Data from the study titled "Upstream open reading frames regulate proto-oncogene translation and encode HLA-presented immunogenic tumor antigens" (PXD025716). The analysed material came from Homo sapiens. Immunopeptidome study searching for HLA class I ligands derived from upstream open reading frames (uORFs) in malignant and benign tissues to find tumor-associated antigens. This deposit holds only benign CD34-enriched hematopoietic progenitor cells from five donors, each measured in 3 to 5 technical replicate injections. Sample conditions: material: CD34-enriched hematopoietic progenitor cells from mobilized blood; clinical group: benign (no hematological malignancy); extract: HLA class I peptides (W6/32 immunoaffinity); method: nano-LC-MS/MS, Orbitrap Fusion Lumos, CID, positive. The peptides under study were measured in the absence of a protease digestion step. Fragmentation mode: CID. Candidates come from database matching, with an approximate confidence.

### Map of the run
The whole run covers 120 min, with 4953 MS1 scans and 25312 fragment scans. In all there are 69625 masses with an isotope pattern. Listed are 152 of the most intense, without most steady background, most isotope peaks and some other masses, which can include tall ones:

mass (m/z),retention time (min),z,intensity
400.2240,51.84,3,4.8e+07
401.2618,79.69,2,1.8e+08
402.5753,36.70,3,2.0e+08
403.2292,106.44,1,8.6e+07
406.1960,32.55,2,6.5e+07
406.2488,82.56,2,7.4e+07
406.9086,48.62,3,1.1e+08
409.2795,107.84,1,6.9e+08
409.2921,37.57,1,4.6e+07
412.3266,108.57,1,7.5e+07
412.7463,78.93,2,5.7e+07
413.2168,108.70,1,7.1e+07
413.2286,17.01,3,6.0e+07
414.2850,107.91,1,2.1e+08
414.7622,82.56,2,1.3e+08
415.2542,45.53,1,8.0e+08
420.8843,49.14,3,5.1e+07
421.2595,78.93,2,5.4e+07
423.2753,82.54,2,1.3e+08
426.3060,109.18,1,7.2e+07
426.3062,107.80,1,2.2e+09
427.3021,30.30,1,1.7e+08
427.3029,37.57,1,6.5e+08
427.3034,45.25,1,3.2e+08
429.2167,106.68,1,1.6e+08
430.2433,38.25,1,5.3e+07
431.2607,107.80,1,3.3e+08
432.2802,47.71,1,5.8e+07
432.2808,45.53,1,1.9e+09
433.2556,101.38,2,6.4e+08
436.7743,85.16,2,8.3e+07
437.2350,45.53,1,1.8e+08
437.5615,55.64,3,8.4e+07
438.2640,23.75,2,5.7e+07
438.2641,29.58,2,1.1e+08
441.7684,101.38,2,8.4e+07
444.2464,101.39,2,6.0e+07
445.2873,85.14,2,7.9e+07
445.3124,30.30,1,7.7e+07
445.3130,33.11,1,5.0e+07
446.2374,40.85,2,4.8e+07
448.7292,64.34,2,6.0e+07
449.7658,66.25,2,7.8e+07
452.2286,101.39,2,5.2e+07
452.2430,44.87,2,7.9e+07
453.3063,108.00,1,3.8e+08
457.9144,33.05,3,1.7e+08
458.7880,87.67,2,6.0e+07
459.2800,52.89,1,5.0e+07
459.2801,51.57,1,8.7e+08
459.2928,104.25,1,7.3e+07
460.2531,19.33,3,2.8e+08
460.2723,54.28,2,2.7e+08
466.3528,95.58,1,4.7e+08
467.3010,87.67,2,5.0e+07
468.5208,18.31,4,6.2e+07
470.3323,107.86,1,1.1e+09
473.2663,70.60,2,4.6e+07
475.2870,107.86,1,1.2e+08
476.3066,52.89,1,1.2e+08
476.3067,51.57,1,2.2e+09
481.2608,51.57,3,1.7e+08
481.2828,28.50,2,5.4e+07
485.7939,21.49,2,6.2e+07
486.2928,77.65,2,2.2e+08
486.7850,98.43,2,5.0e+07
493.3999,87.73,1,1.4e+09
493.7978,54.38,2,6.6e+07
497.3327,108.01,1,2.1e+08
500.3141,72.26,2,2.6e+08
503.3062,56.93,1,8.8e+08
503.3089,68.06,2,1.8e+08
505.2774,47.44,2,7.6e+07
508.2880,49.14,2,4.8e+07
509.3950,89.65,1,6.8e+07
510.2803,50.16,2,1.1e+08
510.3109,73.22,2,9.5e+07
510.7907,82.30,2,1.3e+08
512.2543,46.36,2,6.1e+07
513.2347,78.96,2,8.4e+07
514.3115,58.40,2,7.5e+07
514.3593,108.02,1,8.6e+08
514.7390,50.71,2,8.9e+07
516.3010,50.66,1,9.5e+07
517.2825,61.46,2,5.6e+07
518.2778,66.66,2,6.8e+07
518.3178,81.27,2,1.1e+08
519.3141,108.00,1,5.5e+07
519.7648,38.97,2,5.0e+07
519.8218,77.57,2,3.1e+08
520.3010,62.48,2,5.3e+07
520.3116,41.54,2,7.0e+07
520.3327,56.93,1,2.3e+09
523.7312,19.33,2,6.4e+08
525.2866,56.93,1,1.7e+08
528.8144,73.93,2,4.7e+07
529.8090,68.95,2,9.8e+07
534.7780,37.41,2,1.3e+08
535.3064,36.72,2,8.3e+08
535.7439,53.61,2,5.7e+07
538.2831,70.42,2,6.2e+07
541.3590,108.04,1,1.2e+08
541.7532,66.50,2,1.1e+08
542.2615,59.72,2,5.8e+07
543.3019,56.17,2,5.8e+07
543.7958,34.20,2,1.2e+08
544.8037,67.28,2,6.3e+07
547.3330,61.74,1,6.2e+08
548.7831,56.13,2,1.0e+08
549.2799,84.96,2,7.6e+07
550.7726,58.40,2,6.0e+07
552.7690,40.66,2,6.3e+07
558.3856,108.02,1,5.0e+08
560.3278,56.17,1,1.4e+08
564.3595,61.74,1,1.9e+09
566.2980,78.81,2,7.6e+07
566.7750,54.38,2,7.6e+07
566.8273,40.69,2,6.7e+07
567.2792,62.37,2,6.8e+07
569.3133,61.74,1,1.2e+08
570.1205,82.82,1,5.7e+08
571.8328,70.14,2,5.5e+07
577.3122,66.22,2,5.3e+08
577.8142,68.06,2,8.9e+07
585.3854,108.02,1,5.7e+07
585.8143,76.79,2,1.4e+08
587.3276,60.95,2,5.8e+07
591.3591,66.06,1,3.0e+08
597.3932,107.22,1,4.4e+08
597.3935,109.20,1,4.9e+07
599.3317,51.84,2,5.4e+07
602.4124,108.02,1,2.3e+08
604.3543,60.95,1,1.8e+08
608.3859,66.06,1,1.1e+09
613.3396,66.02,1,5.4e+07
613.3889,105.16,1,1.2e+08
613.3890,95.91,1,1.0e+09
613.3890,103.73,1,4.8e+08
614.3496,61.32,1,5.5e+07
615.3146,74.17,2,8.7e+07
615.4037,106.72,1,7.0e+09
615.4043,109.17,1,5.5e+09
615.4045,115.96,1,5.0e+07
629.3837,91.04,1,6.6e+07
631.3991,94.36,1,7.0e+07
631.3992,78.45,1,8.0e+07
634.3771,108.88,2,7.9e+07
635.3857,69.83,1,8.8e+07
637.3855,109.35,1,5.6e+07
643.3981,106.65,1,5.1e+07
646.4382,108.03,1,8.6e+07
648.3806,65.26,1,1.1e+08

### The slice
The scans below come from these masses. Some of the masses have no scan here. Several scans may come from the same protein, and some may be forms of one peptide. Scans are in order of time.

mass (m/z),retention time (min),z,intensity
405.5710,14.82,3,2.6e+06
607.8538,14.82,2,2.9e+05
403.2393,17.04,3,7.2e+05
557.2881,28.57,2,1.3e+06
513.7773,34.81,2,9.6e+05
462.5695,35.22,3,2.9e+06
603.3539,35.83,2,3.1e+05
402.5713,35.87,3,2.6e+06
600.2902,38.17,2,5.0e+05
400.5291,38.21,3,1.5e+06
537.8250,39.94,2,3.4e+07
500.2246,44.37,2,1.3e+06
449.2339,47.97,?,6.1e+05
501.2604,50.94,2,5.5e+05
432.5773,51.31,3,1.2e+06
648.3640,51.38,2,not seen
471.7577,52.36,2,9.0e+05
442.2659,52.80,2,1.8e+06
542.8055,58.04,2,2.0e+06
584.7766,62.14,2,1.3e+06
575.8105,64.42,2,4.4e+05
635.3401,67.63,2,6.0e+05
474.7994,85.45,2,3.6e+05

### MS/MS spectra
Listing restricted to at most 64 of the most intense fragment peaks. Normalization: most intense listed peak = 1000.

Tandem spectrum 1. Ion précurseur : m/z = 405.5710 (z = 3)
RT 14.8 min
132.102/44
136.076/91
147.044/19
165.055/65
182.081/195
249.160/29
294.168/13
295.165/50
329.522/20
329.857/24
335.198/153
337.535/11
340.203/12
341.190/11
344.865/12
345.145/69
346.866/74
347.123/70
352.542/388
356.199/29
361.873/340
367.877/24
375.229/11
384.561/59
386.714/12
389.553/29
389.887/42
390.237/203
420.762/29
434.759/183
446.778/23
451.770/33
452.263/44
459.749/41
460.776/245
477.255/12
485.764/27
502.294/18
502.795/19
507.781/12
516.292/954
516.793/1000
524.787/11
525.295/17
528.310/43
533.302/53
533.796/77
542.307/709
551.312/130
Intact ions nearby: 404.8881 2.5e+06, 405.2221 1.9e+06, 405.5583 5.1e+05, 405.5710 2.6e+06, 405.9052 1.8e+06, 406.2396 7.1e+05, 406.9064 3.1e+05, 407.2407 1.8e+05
Peak assignments:
m/z 132.102: y1
m/z 295.165: y2
m/z 294.168: b2
m/z 340.203: b5++
m/z 460.776: b7++
m/z 542.307: b8++
m/z 390.237: y3-H2O
m/z 451.770: b7-H2O++
m/z 452.263: b7-NH3++
m/z 533.796: b8-NH3++
m/z 136.076: immonium Y
Top hit: HRKEKQLYL [99%]
Protein: Tetratricopeptide repeat protein 9C (TTC9C, Q8N5M4)

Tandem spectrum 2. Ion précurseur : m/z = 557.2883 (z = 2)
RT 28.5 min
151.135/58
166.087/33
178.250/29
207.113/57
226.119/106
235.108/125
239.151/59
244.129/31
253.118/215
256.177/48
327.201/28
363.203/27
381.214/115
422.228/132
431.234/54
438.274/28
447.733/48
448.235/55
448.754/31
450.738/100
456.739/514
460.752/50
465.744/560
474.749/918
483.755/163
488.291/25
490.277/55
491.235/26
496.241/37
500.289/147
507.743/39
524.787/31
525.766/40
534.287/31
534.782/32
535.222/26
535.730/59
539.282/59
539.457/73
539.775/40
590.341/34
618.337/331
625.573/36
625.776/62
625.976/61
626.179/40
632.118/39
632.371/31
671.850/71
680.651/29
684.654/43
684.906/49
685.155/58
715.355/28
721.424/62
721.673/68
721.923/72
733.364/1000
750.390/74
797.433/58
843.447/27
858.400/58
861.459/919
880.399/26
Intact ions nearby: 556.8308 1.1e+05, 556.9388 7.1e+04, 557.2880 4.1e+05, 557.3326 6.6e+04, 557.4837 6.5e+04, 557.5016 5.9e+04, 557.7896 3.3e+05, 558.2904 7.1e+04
Peak assignments:
m/z 166.087: y1
m/z 253.118: y2
m/z 381.214: y3
m/z 496.241: y4
m/z 858.400: y8
m/z 256.177: b2
m/z 490.277: b4
m/z 618.337: b6
m/z 733.364: b7
m/z 861.459: b8
m/z 431.234: b8++
m/z 474.749: b9++
m/z 235.108: y2-H2O
m/z 363.203: y3-H2O
m/z 239.151: b2-NH3
m/z 715.355: b7-H2O
m/z 843.447: b8-H2O
m/z 422.228: b8-H2O++
m/z 465.744: b9-H2O++
m/z 590.341: a6
m/z 244.129: int. DK
Top hit: VRFSGADKSF [99%]
Protein: Zinc finger MYM-type protein 4 (ZMYM4, Q5VZL5)

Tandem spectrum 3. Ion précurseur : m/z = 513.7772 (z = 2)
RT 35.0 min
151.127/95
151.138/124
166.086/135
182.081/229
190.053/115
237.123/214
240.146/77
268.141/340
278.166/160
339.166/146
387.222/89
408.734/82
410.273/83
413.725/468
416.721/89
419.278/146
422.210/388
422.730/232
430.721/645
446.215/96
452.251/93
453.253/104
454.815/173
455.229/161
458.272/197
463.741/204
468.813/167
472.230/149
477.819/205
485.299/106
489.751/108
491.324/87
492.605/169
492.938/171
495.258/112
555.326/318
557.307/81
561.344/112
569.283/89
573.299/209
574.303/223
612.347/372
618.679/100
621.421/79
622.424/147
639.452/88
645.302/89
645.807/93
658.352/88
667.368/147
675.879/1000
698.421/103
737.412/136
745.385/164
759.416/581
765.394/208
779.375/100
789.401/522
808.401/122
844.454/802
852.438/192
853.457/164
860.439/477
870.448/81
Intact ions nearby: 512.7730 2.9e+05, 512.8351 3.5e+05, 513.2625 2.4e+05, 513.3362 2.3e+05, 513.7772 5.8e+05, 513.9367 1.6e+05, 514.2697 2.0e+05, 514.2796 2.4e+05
Peak assignments:
m/z 458.272: y4
m/z 555.326: y5
m/z 278.166: y5++
m/z 612.347: y6
m/z 759.416: y7
m/z 268.141: b2
m/z 472.230: b4
m/z 569.283: b5
m/z 852.438: b8
m/z 240.146: a2
Top hit: [-17.0265]-QRFGPPVSR [99%]
Protein: EKC/KEOPS complex subunit LAGE3 (LAGE3, Q14657)

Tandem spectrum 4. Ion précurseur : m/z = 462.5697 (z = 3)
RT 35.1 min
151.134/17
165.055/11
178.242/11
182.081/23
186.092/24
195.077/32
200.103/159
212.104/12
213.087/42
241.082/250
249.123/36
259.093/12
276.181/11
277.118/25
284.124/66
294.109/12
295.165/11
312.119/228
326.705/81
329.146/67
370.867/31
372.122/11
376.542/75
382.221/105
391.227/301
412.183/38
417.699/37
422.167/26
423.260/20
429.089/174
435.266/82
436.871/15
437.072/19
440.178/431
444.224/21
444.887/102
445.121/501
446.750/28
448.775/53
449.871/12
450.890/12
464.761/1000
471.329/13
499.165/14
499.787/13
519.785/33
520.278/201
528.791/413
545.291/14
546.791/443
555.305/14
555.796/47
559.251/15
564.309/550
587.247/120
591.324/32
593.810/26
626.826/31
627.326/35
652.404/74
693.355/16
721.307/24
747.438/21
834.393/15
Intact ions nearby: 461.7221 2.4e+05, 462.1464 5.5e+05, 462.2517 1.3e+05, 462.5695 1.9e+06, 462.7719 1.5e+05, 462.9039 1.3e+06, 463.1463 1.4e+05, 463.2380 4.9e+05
Peak assignments:
m/z 182.081: y1
m/z 295.165: y2
m/z 423.260: y3
m/z 276.181: y4++
m/z 652.404: y5
m/z 326.705: y5++
m/z 391.227: y6++
m/z 464.761: y7++
m/z 528.791: y8++
m/z 564.309: y9++
m/z 376.542: y9+++
m/z 259.093: b2
m/z 382.221: y6-H2O++
m/z 519.785: y8-H2O++
m/z 520.278: y8-NH3++
m/z 555.305: y9-H2O++
m/z 555.796: y9-NH3++
m/z 241.082: b2-H2O
m/z 312.119: b3-H2O
m/z 440.178: b4-H2O
m/z 587.247: b5-H2O
m/z 593.810: b10-H2O++
m/z 693.355: precursor++
m/z 200.103: int. AQ
m/z 249.123: int. FE-CO
m/z 277.118: int. FE
m/z 329.146: int. EAQ
m/z 471.329: int. TKKL
Top hit: EEAQFETKKLY [99%]
Protein: Selenoprotein F (SELENOF, O60613)

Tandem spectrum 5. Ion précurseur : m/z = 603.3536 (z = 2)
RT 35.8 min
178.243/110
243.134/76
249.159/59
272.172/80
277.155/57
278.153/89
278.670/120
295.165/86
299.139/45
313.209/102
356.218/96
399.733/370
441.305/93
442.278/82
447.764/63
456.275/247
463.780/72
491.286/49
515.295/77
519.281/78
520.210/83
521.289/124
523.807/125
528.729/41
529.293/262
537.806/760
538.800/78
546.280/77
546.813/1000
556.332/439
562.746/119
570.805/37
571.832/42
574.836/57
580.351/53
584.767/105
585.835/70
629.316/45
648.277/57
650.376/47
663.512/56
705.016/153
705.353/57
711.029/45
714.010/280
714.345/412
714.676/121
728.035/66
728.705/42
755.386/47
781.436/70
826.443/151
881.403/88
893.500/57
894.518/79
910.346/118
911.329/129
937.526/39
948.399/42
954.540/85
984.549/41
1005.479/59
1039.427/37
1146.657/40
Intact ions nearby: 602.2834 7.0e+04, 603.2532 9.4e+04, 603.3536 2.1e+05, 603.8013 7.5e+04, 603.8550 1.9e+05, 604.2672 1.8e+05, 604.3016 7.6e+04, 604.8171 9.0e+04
Peak assignments:
m/z 295.165: y2
m/z 650.376: y5
m/z 893.500: y7
m/z 313.209: b2
m/z 441.305: b3
m/z 556.332: b4
m/z 278.670: b4++
m/z 399.733: b6++
m/z 456.275: b7++
m/z 537.806: b8++
m/z 277.155: y2-H2O
m/z 519.281: y4-H2O
m/z 781.436: b6-NH3
m/z 894.518: b7-NH3
m/z 447.764: b7-NH3++
m/z 529.293: b8-NH3++
m/z 356.218: int. LEL
Top hit: RRKDLELYI [99%]
Protein: Focadhesin (FOCAD, Q5VW36)

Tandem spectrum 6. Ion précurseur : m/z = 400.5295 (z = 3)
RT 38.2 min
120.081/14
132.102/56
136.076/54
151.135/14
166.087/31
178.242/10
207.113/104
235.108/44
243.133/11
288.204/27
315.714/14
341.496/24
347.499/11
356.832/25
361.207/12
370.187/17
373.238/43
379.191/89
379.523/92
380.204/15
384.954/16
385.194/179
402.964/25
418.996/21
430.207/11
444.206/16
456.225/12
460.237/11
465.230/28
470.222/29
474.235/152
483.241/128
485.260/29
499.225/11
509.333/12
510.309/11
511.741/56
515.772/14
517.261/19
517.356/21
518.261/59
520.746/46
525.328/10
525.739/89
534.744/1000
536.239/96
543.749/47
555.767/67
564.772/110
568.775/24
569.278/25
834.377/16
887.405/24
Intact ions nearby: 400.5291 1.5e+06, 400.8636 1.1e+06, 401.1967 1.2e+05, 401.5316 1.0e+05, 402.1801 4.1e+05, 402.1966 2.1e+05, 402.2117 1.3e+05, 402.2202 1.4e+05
Peak assignments:
m/z 132.102: y1
m/z 483.241: y7++
m/z 564.772: y8++
m/z 235.108: b2
m/z 470.222: b7++
m/z 534.744: b8++
m/z 243.133: y2-H2O
m/z 474.235: y7-H2O++
m/z 555.767: y8-H2O++
m/z 525.739: b8-H2O++
m/z 207.113: a2
m/z 120.081: immonium F
m/z 136.076: immonium Y
Top hit: AYEHKFYEI [99%]
Protein: Spatacsin (SPG11, Q96JI7)

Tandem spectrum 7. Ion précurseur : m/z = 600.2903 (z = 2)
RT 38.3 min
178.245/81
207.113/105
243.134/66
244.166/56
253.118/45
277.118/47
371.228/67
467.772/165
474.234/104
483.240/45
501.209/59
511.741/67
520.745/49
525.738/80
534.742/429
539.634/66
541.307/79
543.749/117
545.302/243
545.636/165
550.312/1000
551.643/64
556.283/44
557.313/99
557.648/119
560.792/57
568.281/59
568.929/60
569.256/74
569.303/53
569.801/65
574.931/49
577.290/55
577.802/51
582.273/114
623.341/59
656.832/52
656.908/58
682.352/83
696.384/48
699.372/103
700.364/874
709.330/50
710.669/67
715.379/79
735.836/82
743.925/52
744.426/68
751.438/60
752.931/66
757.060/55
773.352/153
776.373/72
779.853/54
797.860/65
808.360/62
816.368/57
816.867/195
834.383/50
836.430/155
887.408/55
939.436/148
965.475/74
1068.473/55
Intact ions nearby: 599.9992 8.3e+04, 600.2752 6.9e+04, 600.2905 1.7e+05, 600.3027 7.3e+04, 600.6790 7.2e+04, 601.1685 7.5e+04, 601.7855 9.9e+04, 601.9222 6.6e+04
Peak assignments:
m/z 699.372: y5
m/z 836.430: y6
m/z 965.475: y7
m/z 483.240: y7++
m/z 501.209: b4
m/z 776.373: b6
m/z 939.436: b7
m/z 1068.473: b8
m/z 534.742: b8++
m/z 243.134: y2-H2O
m/z 682.352: y5-NH3
m/z 474.234: y7-H2O++
m/z 525.738: b8-H2O++
m/z 207.113: a2
m/z 568.281: int. KFYE
Top hit: AYEHKFYEI [99%]
Protein: Spatacsin (SPG11, Q96JI7)

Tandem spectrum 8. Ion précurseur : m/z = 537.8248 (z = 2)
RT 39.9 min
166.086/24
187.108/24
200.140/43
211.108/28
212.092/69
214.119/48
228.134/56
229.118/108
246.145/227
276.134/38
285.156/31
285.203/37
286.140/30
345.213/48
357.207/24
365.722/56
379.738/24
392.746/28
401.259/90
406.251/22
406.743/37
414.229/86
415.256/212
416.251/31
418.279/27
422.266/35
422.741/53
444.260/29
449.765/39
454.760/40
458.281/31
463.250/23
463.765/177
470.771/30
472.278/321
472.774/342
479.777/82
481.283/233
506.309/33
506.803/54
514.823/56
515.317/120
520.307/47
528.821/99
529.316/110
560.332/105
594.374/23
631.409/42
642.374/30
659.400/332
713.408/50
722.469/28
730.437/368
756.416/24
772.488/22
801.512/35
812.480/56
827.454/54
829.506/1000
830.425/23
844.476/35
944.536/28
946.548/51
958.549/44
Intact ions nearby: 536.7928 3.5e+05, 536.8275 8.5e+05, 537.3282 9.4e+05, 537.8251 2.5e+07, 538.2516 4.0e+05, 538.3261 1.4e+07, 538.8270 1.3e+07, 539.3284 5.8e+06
Peak assignments:
m/z 246.145: y2
m/z 345.213: y3
m/z 416.251: y4
m/z 515.317: y5
m/z 946.548: y8
m/z 285.203: b2
m/z 560.332: b4
m/z 659.400: b5
m/z 730.437: b6
m/z 365.722: b6++
m/z 829.506: b7
m/z 415.256: b7++
m/z 472.278: b8++
m/z 228.134: y2-H2O
m/z 229.118: y2-NH3
m/z 642.374: b5-NH3
m/z 713.408: b6-NH3
m/z 357.207: b6-NH3++
m/z 812.480: b7-NH3
m/z 406.251: b7-H2O++
m/z 406.743: b7-NH3++
m/z 463.765: b8-NH3++
m/z 631.409: a5
m/z 801.512: a7
m/z 528.821: precursor-H2O++
m/z 529.316: precursor-NH3++
m/z 214.119: int. VN
m/z 276.134: int. FQ
m/z 285.156: int. AVN
Top hit: KRFQVAVNL [99%]
Protein: E3 ubiquitin-protein ligase TRIM4 (TRIM4, Q9C037)

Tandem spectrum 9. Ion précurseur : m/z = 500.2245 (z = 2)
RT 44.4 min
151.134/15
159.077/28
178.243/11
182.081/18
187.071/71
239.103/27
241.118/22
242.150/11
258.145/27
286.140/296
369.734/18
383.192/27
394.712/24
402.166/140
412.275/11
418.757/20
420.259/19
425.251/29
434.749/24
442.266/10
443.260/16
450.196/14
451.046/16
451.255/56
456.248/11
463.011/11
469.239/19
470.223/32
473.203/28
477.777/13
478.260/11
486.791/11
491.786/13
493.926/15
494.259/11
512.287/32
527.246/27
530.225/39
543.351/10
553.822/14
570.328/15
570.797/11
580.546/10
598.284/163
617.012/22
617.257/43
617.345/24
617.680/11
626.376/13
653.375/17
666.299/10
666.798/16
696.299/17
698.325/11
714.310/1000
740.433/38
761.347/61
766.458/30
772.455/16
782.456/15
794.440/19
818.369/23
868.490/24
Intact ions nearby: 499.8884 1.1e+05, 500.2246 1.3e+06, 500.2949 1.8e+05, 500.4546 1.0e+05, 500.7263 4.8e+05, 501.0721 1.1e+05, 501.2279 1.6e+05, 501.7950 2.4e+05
Peak assignments:
m/z 182.081: y1
m/z 239.103: y2
m/z 402.166: y3
m/z 473.203: y4
m/z 530.225: y5
m/z 617.257: y6
m/z 714.310: y7
m/z 187.071: b2
m/z 286.140: b3
m/z 383.192: b4
m/z 470.223: b5
m/z 527.246: b6
m/z 598.284: b7
m/z 761.347: b8
m/z 818.369: b9
m/z 696.299: y7-H2O
m/z 159.077: a2
m/z 258.145: a3
Top hit: GEVPSGAYGY [99%]
Protein: WW domain-binding protein 2 (WBP2, Q969T9)
Probably co-isolated: KLAEGAGIQL/2 at m/z 500.30, with b4 442.266, b6 570.328, b8 740.433, b9 868.490

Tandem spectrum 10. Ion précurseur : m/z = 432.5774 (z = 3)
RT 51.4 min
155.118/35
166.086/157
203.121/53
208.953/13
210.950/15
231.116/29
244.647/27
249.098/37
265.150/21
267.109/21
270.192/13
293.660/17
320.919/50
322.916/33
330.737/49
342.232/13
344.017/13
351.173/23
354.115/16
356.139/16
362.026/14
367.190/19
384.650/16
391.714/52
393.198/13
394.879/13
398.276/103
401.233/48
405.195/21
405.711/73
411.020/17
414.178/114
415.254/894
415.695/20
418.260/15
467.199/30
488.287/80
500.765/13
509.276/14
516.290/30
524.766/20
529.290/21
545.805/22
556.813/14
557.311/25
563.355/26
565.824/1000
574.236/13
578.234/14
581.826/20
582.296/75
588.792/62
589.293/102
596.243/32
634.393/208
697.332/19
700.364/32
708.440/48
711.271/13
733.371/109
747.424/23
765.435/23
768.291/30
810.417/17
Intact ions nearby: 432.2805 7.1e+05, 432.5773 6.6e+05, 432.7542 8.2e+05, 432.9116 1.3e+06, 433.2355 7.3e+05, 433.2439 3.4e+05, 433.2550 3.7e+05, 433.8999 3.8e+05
Peak assignments:
m/z 166.086: y1
m/z 563.355: y5
m/z 733.371: b6
m/z 367.190: b6++
m/z 516.290: b9++
m/z 565.824: b10++
m/z 405.195: b3-H2O
m/z 556.813: b10-H2O++
m/z 557.311: b10-NH3++
m/z 398.276: int. VKVA
Top hit: KYMPNVKVAVF [90%]
Protein: Spliceosome RNA helicase DDX39B (DDX39B, Q13838)

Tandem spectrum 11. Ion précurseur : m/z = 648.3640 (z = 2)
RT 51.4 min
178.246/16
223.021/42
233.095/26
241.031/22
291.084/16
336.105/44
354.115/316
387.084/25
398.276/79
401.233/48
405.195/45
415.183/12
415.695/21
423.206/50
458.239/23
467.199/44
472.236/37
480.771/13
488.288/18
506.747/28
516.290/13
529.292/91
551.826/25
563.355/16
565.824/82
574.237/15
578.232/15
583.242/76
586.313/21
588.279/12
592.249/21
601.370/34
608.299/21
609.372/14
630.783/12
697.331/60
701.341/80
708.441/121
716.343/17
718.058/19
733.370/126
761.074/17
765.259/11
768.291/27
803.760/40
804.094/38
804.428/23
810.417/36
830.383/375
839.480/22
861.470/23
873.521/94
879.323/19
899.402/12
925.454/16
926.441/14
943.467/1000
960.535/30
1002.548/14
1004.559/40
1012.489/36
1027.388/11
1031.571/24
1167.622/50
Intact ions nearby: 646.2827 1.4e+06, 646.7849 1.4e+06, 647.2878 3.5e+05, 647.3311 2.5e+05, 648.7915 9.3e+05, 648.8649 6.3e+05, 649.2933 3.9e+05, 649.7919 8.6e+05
Same neutral mass as scan 10, in a different charge state and at about the same time. Recurring here: that scan's b6, b9++, b10++ and y5.
Peak assignments:
m/z 563.355: y5
m/z 873.521: y8
m/z 1004.559: y9
m/z 1167.622: y10
m/z 423.206: b3
m/z 733.370: b6
m/z 861.470: b7
m/z 960.535: b8
m/z 480.771: b8++
m/z 1031.571: b9
m/z 516.290: b9++
m/z 565.824: b10++
m/z 405.195: b3-H2O
m/z 716.343: b6-NH3
Top hit: KYMPNVKVAVF [99%]
Protein: Spliceosome RNA helicase DDX39B (DDX39B, Q13838)

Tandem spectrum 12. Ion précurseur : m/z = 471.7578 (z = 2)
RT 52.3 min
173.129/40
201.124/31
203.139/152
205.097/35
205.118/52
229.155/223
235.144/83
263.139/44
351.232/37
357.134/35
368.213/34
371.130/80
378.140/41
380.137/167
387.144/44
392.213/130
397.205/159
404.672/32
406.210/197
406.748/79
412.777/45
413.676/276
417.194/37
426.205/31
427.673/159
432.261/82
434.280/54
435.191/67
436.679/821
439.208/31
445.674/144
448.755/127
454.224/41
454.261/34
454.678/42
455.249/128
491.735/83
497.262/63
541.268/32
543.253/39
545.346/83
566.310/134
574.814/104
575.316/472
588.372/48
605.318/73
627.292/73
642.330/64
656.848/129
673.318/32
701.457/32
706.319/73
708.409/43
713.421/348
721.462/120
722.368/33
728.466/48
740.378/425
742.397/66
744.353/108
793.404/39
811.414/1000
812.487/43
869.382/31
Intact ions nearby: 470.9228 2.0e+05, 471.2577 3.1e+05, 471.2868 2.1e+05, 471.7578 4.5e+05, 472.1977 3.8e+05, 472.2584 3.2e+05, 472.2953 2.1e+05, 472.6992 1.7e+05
Peak assignments:
m/z 203.139: y2
m/z 742.397: y7
m/z 201.124: b2
m/z 627.292: b6
m/z 740.378: b7
m/z 811.414: b8
m/z 406.210: b8++
m/z 722.368: b7-H2O
m/z 793.404: b8-H2O
m/z 397.205: b8-H2O++
m/z 173.129: a2
Top hit: SLAHSMLAI [95%]
Protein: TSC22 domain family protein 4 (TSC22D4, Q9Y3Q8)

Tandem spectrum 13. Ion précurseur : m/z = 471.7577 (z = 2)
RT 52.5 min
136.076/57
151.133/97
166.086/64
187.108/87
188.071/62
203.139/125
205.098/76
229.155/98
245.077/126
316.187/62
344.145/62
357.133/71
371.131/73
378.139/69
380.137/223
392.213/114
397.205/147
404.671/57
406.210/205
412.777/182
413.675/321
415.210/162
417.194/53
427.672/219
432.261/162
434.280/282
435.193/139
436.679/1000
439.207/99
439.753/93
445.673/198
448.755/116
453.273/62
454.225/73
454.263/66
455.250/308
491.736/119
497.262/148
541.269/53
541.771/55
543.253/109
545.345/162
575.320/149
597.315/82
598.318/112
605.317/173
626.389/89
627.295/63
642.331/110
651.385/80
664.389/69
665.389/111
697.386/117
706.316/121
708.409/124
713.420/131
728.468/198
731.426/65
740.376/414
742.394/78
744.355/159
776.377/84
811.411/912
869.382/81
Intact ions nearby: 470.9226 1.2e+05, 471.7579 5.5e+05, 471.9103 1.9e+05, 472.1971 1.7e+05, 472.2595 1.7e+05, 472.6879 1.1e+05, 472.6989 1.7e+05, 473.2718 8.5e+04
The same precursor as scan 12 and at about the same time. Shared peaks include scan 12's b6, b7, b8, b8++, y2 and y7.
Peak assignments:
m/z 203.139: y2
m/z 742.394: y7
m/z 627.295: b6
m/z 740.376: b7
m/z 811.411: b8
m/z 406.210: b8++
m/z 397.205: b8-H2O++
Top hit: SLAHSMLAI [95%]
Protein: TSC22 domain family protein 4 (TSC22D4, Q9Y3Q8)

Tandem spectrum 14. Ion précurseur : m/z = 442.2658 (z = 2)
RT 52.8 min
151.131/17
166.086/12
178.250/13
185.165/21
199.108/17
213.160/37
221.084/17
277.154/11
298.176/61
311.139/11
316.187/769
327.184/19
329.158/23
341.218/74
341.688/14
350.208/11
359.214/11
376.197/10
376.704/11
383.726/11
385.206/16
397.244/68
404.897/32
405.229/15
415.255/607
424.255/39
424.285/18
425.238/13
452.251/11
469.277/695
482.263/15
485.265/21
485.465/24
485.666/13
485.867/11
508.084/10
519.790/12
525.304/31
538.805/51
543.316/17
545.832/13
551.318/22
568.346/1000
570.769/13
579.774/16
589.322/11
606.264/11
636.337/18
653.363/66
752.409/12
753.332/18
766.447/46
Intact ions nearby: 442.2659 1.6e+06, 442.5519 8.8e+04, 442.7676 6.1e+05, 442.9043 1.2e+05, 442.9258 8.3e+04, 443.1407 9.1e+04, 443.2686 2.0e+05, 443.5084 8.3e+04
Peak assignments:
m/z 316.187: y3
m/z 415.255: y4
m/z 543.316: y6
m/z 213.160: b2
m/z 341.218: b3
m/z 469.277: b5
m/z 568.346: b6
m/z 766.447: b8
m/z 298.176: y3-H2O
m/z 397.244: y4-H2O
m/z 525.304: y6-H2O
m/z 653.363: y7-H2O
m/z 452.251: b5-NH3
m/z 551.318: b6-NH3
m/z 185.165: a2
m/z 199.108: int. PT
Top hit: VLQGAVPTV [99%]
Protein: Zinc finger MYM-type protein 4 (ZMYM4, Q5VZL5)

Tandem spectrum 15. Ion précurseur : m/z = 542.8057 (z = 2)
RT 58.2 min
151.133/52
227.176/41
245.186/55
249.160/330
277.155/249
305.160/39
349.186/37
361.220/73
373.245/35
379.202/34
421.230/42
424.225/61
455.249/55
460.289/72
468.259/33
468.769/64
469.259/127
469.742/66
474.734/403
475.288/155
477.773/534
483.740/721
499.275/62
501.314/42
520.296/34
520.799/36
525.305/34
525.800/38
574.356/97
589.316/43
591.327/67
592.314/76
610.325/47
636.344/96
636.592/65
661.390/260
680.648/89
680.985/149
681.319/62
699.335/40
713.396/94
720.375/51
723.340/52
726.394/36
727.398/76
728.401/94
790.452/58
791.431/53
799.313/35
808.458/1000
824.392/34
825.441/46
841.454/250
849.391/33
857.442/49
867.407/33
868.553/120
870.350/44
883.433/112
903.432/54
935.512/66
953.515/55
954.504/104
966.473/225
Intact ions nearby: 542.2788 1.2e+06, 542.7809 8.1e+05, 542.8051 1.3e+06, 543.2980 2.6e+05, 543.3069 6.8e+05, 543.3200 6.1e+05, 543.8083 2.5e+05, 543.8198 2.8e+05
Peak assignments:
m/z 475.288: y4
m/z 574.356: y5
m/z 661.390: y6
m/z 808.458: y7
m/z 277.155: b2
m/z 424.225: b3
m/z 610.325: b5
m/z 953.515: b8
m/z 790.452: y7-H2O
m/z 791.431: y7-NH3
m/z 954.504: y8-NH3
m/z 592.314: b5-H2O
m/z 468.259: b8-H2O++
m/z 249.160: a2
Top hit: LYFSVKTNI [99%]
Protein: Low affinity immunoglobulin gamma Fc region receptor III-B (FCGR3B, O75015) (or a close relative)
Probably co-isolated: SLYEMVSRV/2 at m/z 542.28, with y3 361.220, y4 460.289, y5 591.327, y6 720.375, b6 723.340, y7 883.433, b8 966.473

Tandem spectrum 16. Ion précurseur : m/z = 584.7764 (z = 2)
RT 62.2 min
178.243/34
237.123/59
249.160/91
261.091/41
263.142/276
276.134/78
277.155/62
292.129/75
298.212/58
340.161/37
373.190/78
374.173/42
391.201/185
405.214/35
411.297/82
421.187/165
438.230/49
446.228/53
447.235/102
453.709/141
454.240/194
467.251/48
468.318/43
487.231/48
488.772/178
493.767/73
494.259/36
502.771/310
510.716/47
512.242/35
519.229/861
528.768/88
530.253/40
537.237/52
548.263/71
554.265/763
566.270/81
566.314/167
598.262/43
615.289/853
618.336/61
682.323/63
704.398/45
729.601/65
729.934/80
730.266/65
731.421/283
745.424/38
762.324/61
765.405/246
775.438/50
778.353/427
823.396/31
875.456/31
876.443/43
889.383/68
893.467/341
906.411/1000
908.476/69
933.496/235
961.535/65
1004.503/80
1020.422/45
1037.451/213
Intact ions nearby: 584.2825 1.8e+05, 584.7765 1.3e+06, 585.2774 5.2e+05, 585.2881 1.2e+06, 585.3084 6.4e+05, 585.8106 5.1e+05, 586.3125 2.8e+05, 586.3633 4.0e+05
Peak assignments:
m/z 263.142: y2
m/z 391.201: y3
m/z 554.265: y4
m/z 682.323: y5
m/z 276.134: b2
m/z 373.190: b3
m/z 487.231: b4
m/z 615.289: b5
m/z 778.353: b6
m/z 906.411: b7
m/z 1037.451: b8
m/z 374.173: y3-NH3
m/z 537.237: y4-NH3
m/z 598.262: b5-NH3
m/z 889.383: b7-NH3
m/z 1020.422: b8-NH3
m/z 292.129: int. QY
m/z 340.161: int. QPN
m/z 762.324: int. PNQYQM
Top hit: FQPNQYQML [99%]
Protein: 5'-3' exoribonuclease 2 (XRN2, Q9H0D6)

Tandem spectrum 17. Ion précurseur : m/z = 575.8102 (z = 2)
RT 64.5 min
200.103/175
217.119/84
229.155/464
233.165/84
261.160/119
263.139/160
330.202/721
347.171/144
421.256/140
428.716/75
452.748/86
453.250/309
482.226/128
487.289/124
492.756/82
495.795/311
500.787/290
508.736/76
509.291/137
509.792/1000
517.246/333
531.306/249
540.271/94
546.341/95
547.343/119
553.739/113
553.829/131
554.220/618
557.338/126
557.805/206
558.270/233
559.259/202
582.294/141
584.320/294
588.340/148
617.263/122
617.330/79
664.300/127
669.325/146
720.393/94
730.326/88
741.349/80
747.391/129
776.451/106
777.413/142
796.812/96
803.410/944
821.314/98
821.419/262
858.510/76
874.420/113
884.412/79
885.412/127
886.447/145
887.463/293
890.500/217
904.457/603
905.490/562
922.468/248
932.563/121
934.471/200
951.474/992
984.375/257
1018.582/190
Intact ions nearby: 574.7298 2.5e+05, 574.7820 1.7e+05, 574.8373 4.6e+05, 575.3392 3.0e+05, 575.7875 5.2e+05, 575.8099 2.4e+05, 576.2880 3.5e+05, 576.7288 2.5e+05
Peak assignments:
m/z 229.155: y2
m/z 330.202: y3
m/z 858.510: y7
m/z 821.419: b6
m/z 922.468: b7
m/z 617.330: b5-H2O
m/z 803.410: b6-H2O
m/z 904.457: b7-H2O
Top hit: EYTKLWTPL [90%]
Protein: Exportin-2 (CSE1L, P55060)
Probably co-isolated: AQFGYYFRV/2 at m/z 575.79, with b2 200.103, b3 347.171, y3 421.256, y4 584.320, y7 951.474

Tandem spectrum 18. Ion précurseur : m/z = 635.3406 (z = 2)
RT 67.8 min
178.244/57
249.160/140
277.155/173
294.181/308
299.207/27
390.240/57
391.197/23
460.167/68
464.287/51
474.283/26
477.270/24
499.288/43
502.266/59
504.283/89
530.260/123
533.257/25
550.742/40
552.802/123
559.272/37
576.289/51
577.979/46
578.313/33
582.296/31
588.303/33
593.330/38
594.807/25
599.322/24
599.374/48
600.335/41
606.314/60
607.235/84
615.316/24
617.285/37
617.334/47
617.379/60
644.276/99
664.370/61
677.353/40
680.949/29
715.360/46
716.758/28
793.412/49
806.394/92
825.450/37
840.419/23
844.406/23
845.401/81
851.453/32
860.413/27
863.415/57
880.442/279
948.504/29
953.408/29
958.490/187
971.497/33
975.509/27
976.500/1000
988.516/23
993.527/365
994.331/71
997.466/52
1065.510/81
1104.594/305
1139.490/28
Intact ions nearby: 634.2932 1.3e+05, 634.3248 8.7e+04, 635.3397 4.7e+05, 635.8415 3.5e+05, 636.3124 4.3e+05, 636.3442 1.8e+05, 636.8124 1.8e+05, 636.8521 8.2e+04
Peak assignments:
m/z 294.181: y2
m/z 464.287: y4
m/z 593.330: y5
m/z 664.370: y6
m/z 793.412: y7
m/z 880.442: y8
m/z 993.527: y9
m/z 277.155: b2
m/z 390.240: b3
m/z 477.270: b4
m/z 606.314: b5
m/z 677.353: b6
m/z 806.394: b7
m/z 863.415: b8
m/z 976.500: b9
m/z 1104.594: b10
m/z 552.802: b10++
m/z 975.509: y9-H2O
m/z 588.303: b5-H2O
m/z 845.401: b8-H2O
m/z 958.490: b9-H2O
m/z 249.160: a2
m/z 948.504: a9
m/z 299.207: int. GLK
Top hit: LYISEAEGLKF [99%]
Protein: Sortilin-related receptor (SORL1, Q92673)

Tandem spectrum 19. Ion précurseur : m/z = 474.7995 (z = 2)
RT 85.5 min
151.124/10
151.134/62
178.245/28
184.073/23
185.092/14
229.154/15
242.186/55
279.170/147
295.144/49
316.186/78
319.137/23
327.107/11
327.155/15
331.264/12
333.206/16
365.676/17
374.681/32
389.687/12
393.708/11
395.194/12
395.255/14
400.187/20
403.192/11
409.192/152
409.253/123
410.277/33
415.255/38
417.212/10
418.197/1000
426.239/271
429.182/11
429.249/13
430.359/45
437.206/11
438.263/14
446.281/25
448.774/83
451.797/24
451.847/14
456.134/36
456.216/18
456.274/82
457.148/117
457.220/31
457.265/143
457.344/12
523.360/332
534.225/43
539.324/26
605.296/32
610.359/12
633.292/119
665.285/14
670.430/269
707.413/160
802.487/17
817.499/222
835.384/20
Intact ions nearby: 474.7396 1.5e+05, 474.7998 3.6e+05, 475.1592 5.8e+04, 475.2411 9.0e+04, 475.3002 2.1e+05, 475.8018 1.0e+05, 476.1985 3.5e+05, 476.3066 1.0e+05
Peak assignments:
m/z 279.170: y2
m/z 426.239: y3
m/z 539.324: y4
m/z 610.359: y5
m/z 707.413: y6
m/z 242.186: b2
m/z 410.277: b4
m/z 523.360: b5
m/z 670.430: b6
m/z 817.499: b7
m/z 409.253: b7++
m/z 429.249: int. PAIF
Top hit: KLPAIFFL [50%]; else KLPALFFL [50%]
I/L variants: identical fragment masses.
Protein: Probable ATP-dependent RNA helicase DDX60-like (DDX60L, Q5H9U9) (or a close relative)

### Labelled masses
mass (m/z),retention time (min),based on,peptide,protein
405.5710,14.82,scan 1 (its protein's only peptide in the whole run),HRKEKQLYL,TTC9C (rests on one peptide)
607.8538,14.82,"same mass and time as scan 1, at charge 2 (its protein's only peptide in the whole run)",HRKEKQLYL,TTC9C (rests on one peptide)
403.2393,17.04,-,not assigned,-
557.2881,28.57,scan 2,VRFSGADKSF,ZMYM4
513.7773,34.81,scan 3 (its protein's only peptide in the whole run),[-17.0265]-QRFGPPVSR,LAGE3 (rests on one peptide)
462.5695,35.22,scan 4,EEAQFETKKLY,SELENOF
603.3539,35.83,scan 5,RRKDLELYI,FOCAD
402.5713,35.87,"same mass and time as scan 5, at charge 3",RRKDLELYI,FOCAD
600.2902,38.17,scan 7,AYEHKFYEI,SPG11
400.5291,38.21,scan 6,AYEHKFYEI,SPG11
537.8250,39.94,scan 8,KRFQVAVNL,TRIM4
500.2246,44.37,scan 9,GEVPSGAYGY,WBP2
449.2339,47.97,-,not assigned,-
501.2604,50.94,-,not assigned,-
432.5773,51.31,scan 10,KYMPNVKVAVF,DDX39B
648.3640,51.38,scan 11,KYMPNVKVAVF,DDX39B
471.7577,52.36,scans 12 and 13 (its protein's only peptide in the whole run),SLAHSMLAI,TSC22D4 (rests on one peptide)
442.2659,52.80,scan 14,VLQGAVPTV,ZMYM4
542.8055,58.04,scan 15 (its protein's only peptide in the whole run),LYFSVKTNI,FCGR3B (or a close relative) (rests on one peptide)
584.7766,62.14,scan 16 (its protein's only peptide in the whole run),FQPNQYQML,XRN2 (rests on one peptide)
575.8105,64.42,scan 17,EYTKLWTPL,CSE1L
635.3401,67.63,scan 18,LYISEAEGLKF,SORL1
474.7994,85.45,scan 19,KLPAIFFL (I or L uncertain),DDX60L (or a close relative)

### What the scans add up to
- Scans 2 and 14: 2 peptides of Zinc finger MYM-type protein 4 (ZMYM4, Q5VZL5). These scans cover residues 742-751 and 907-915 of its 1548 residues.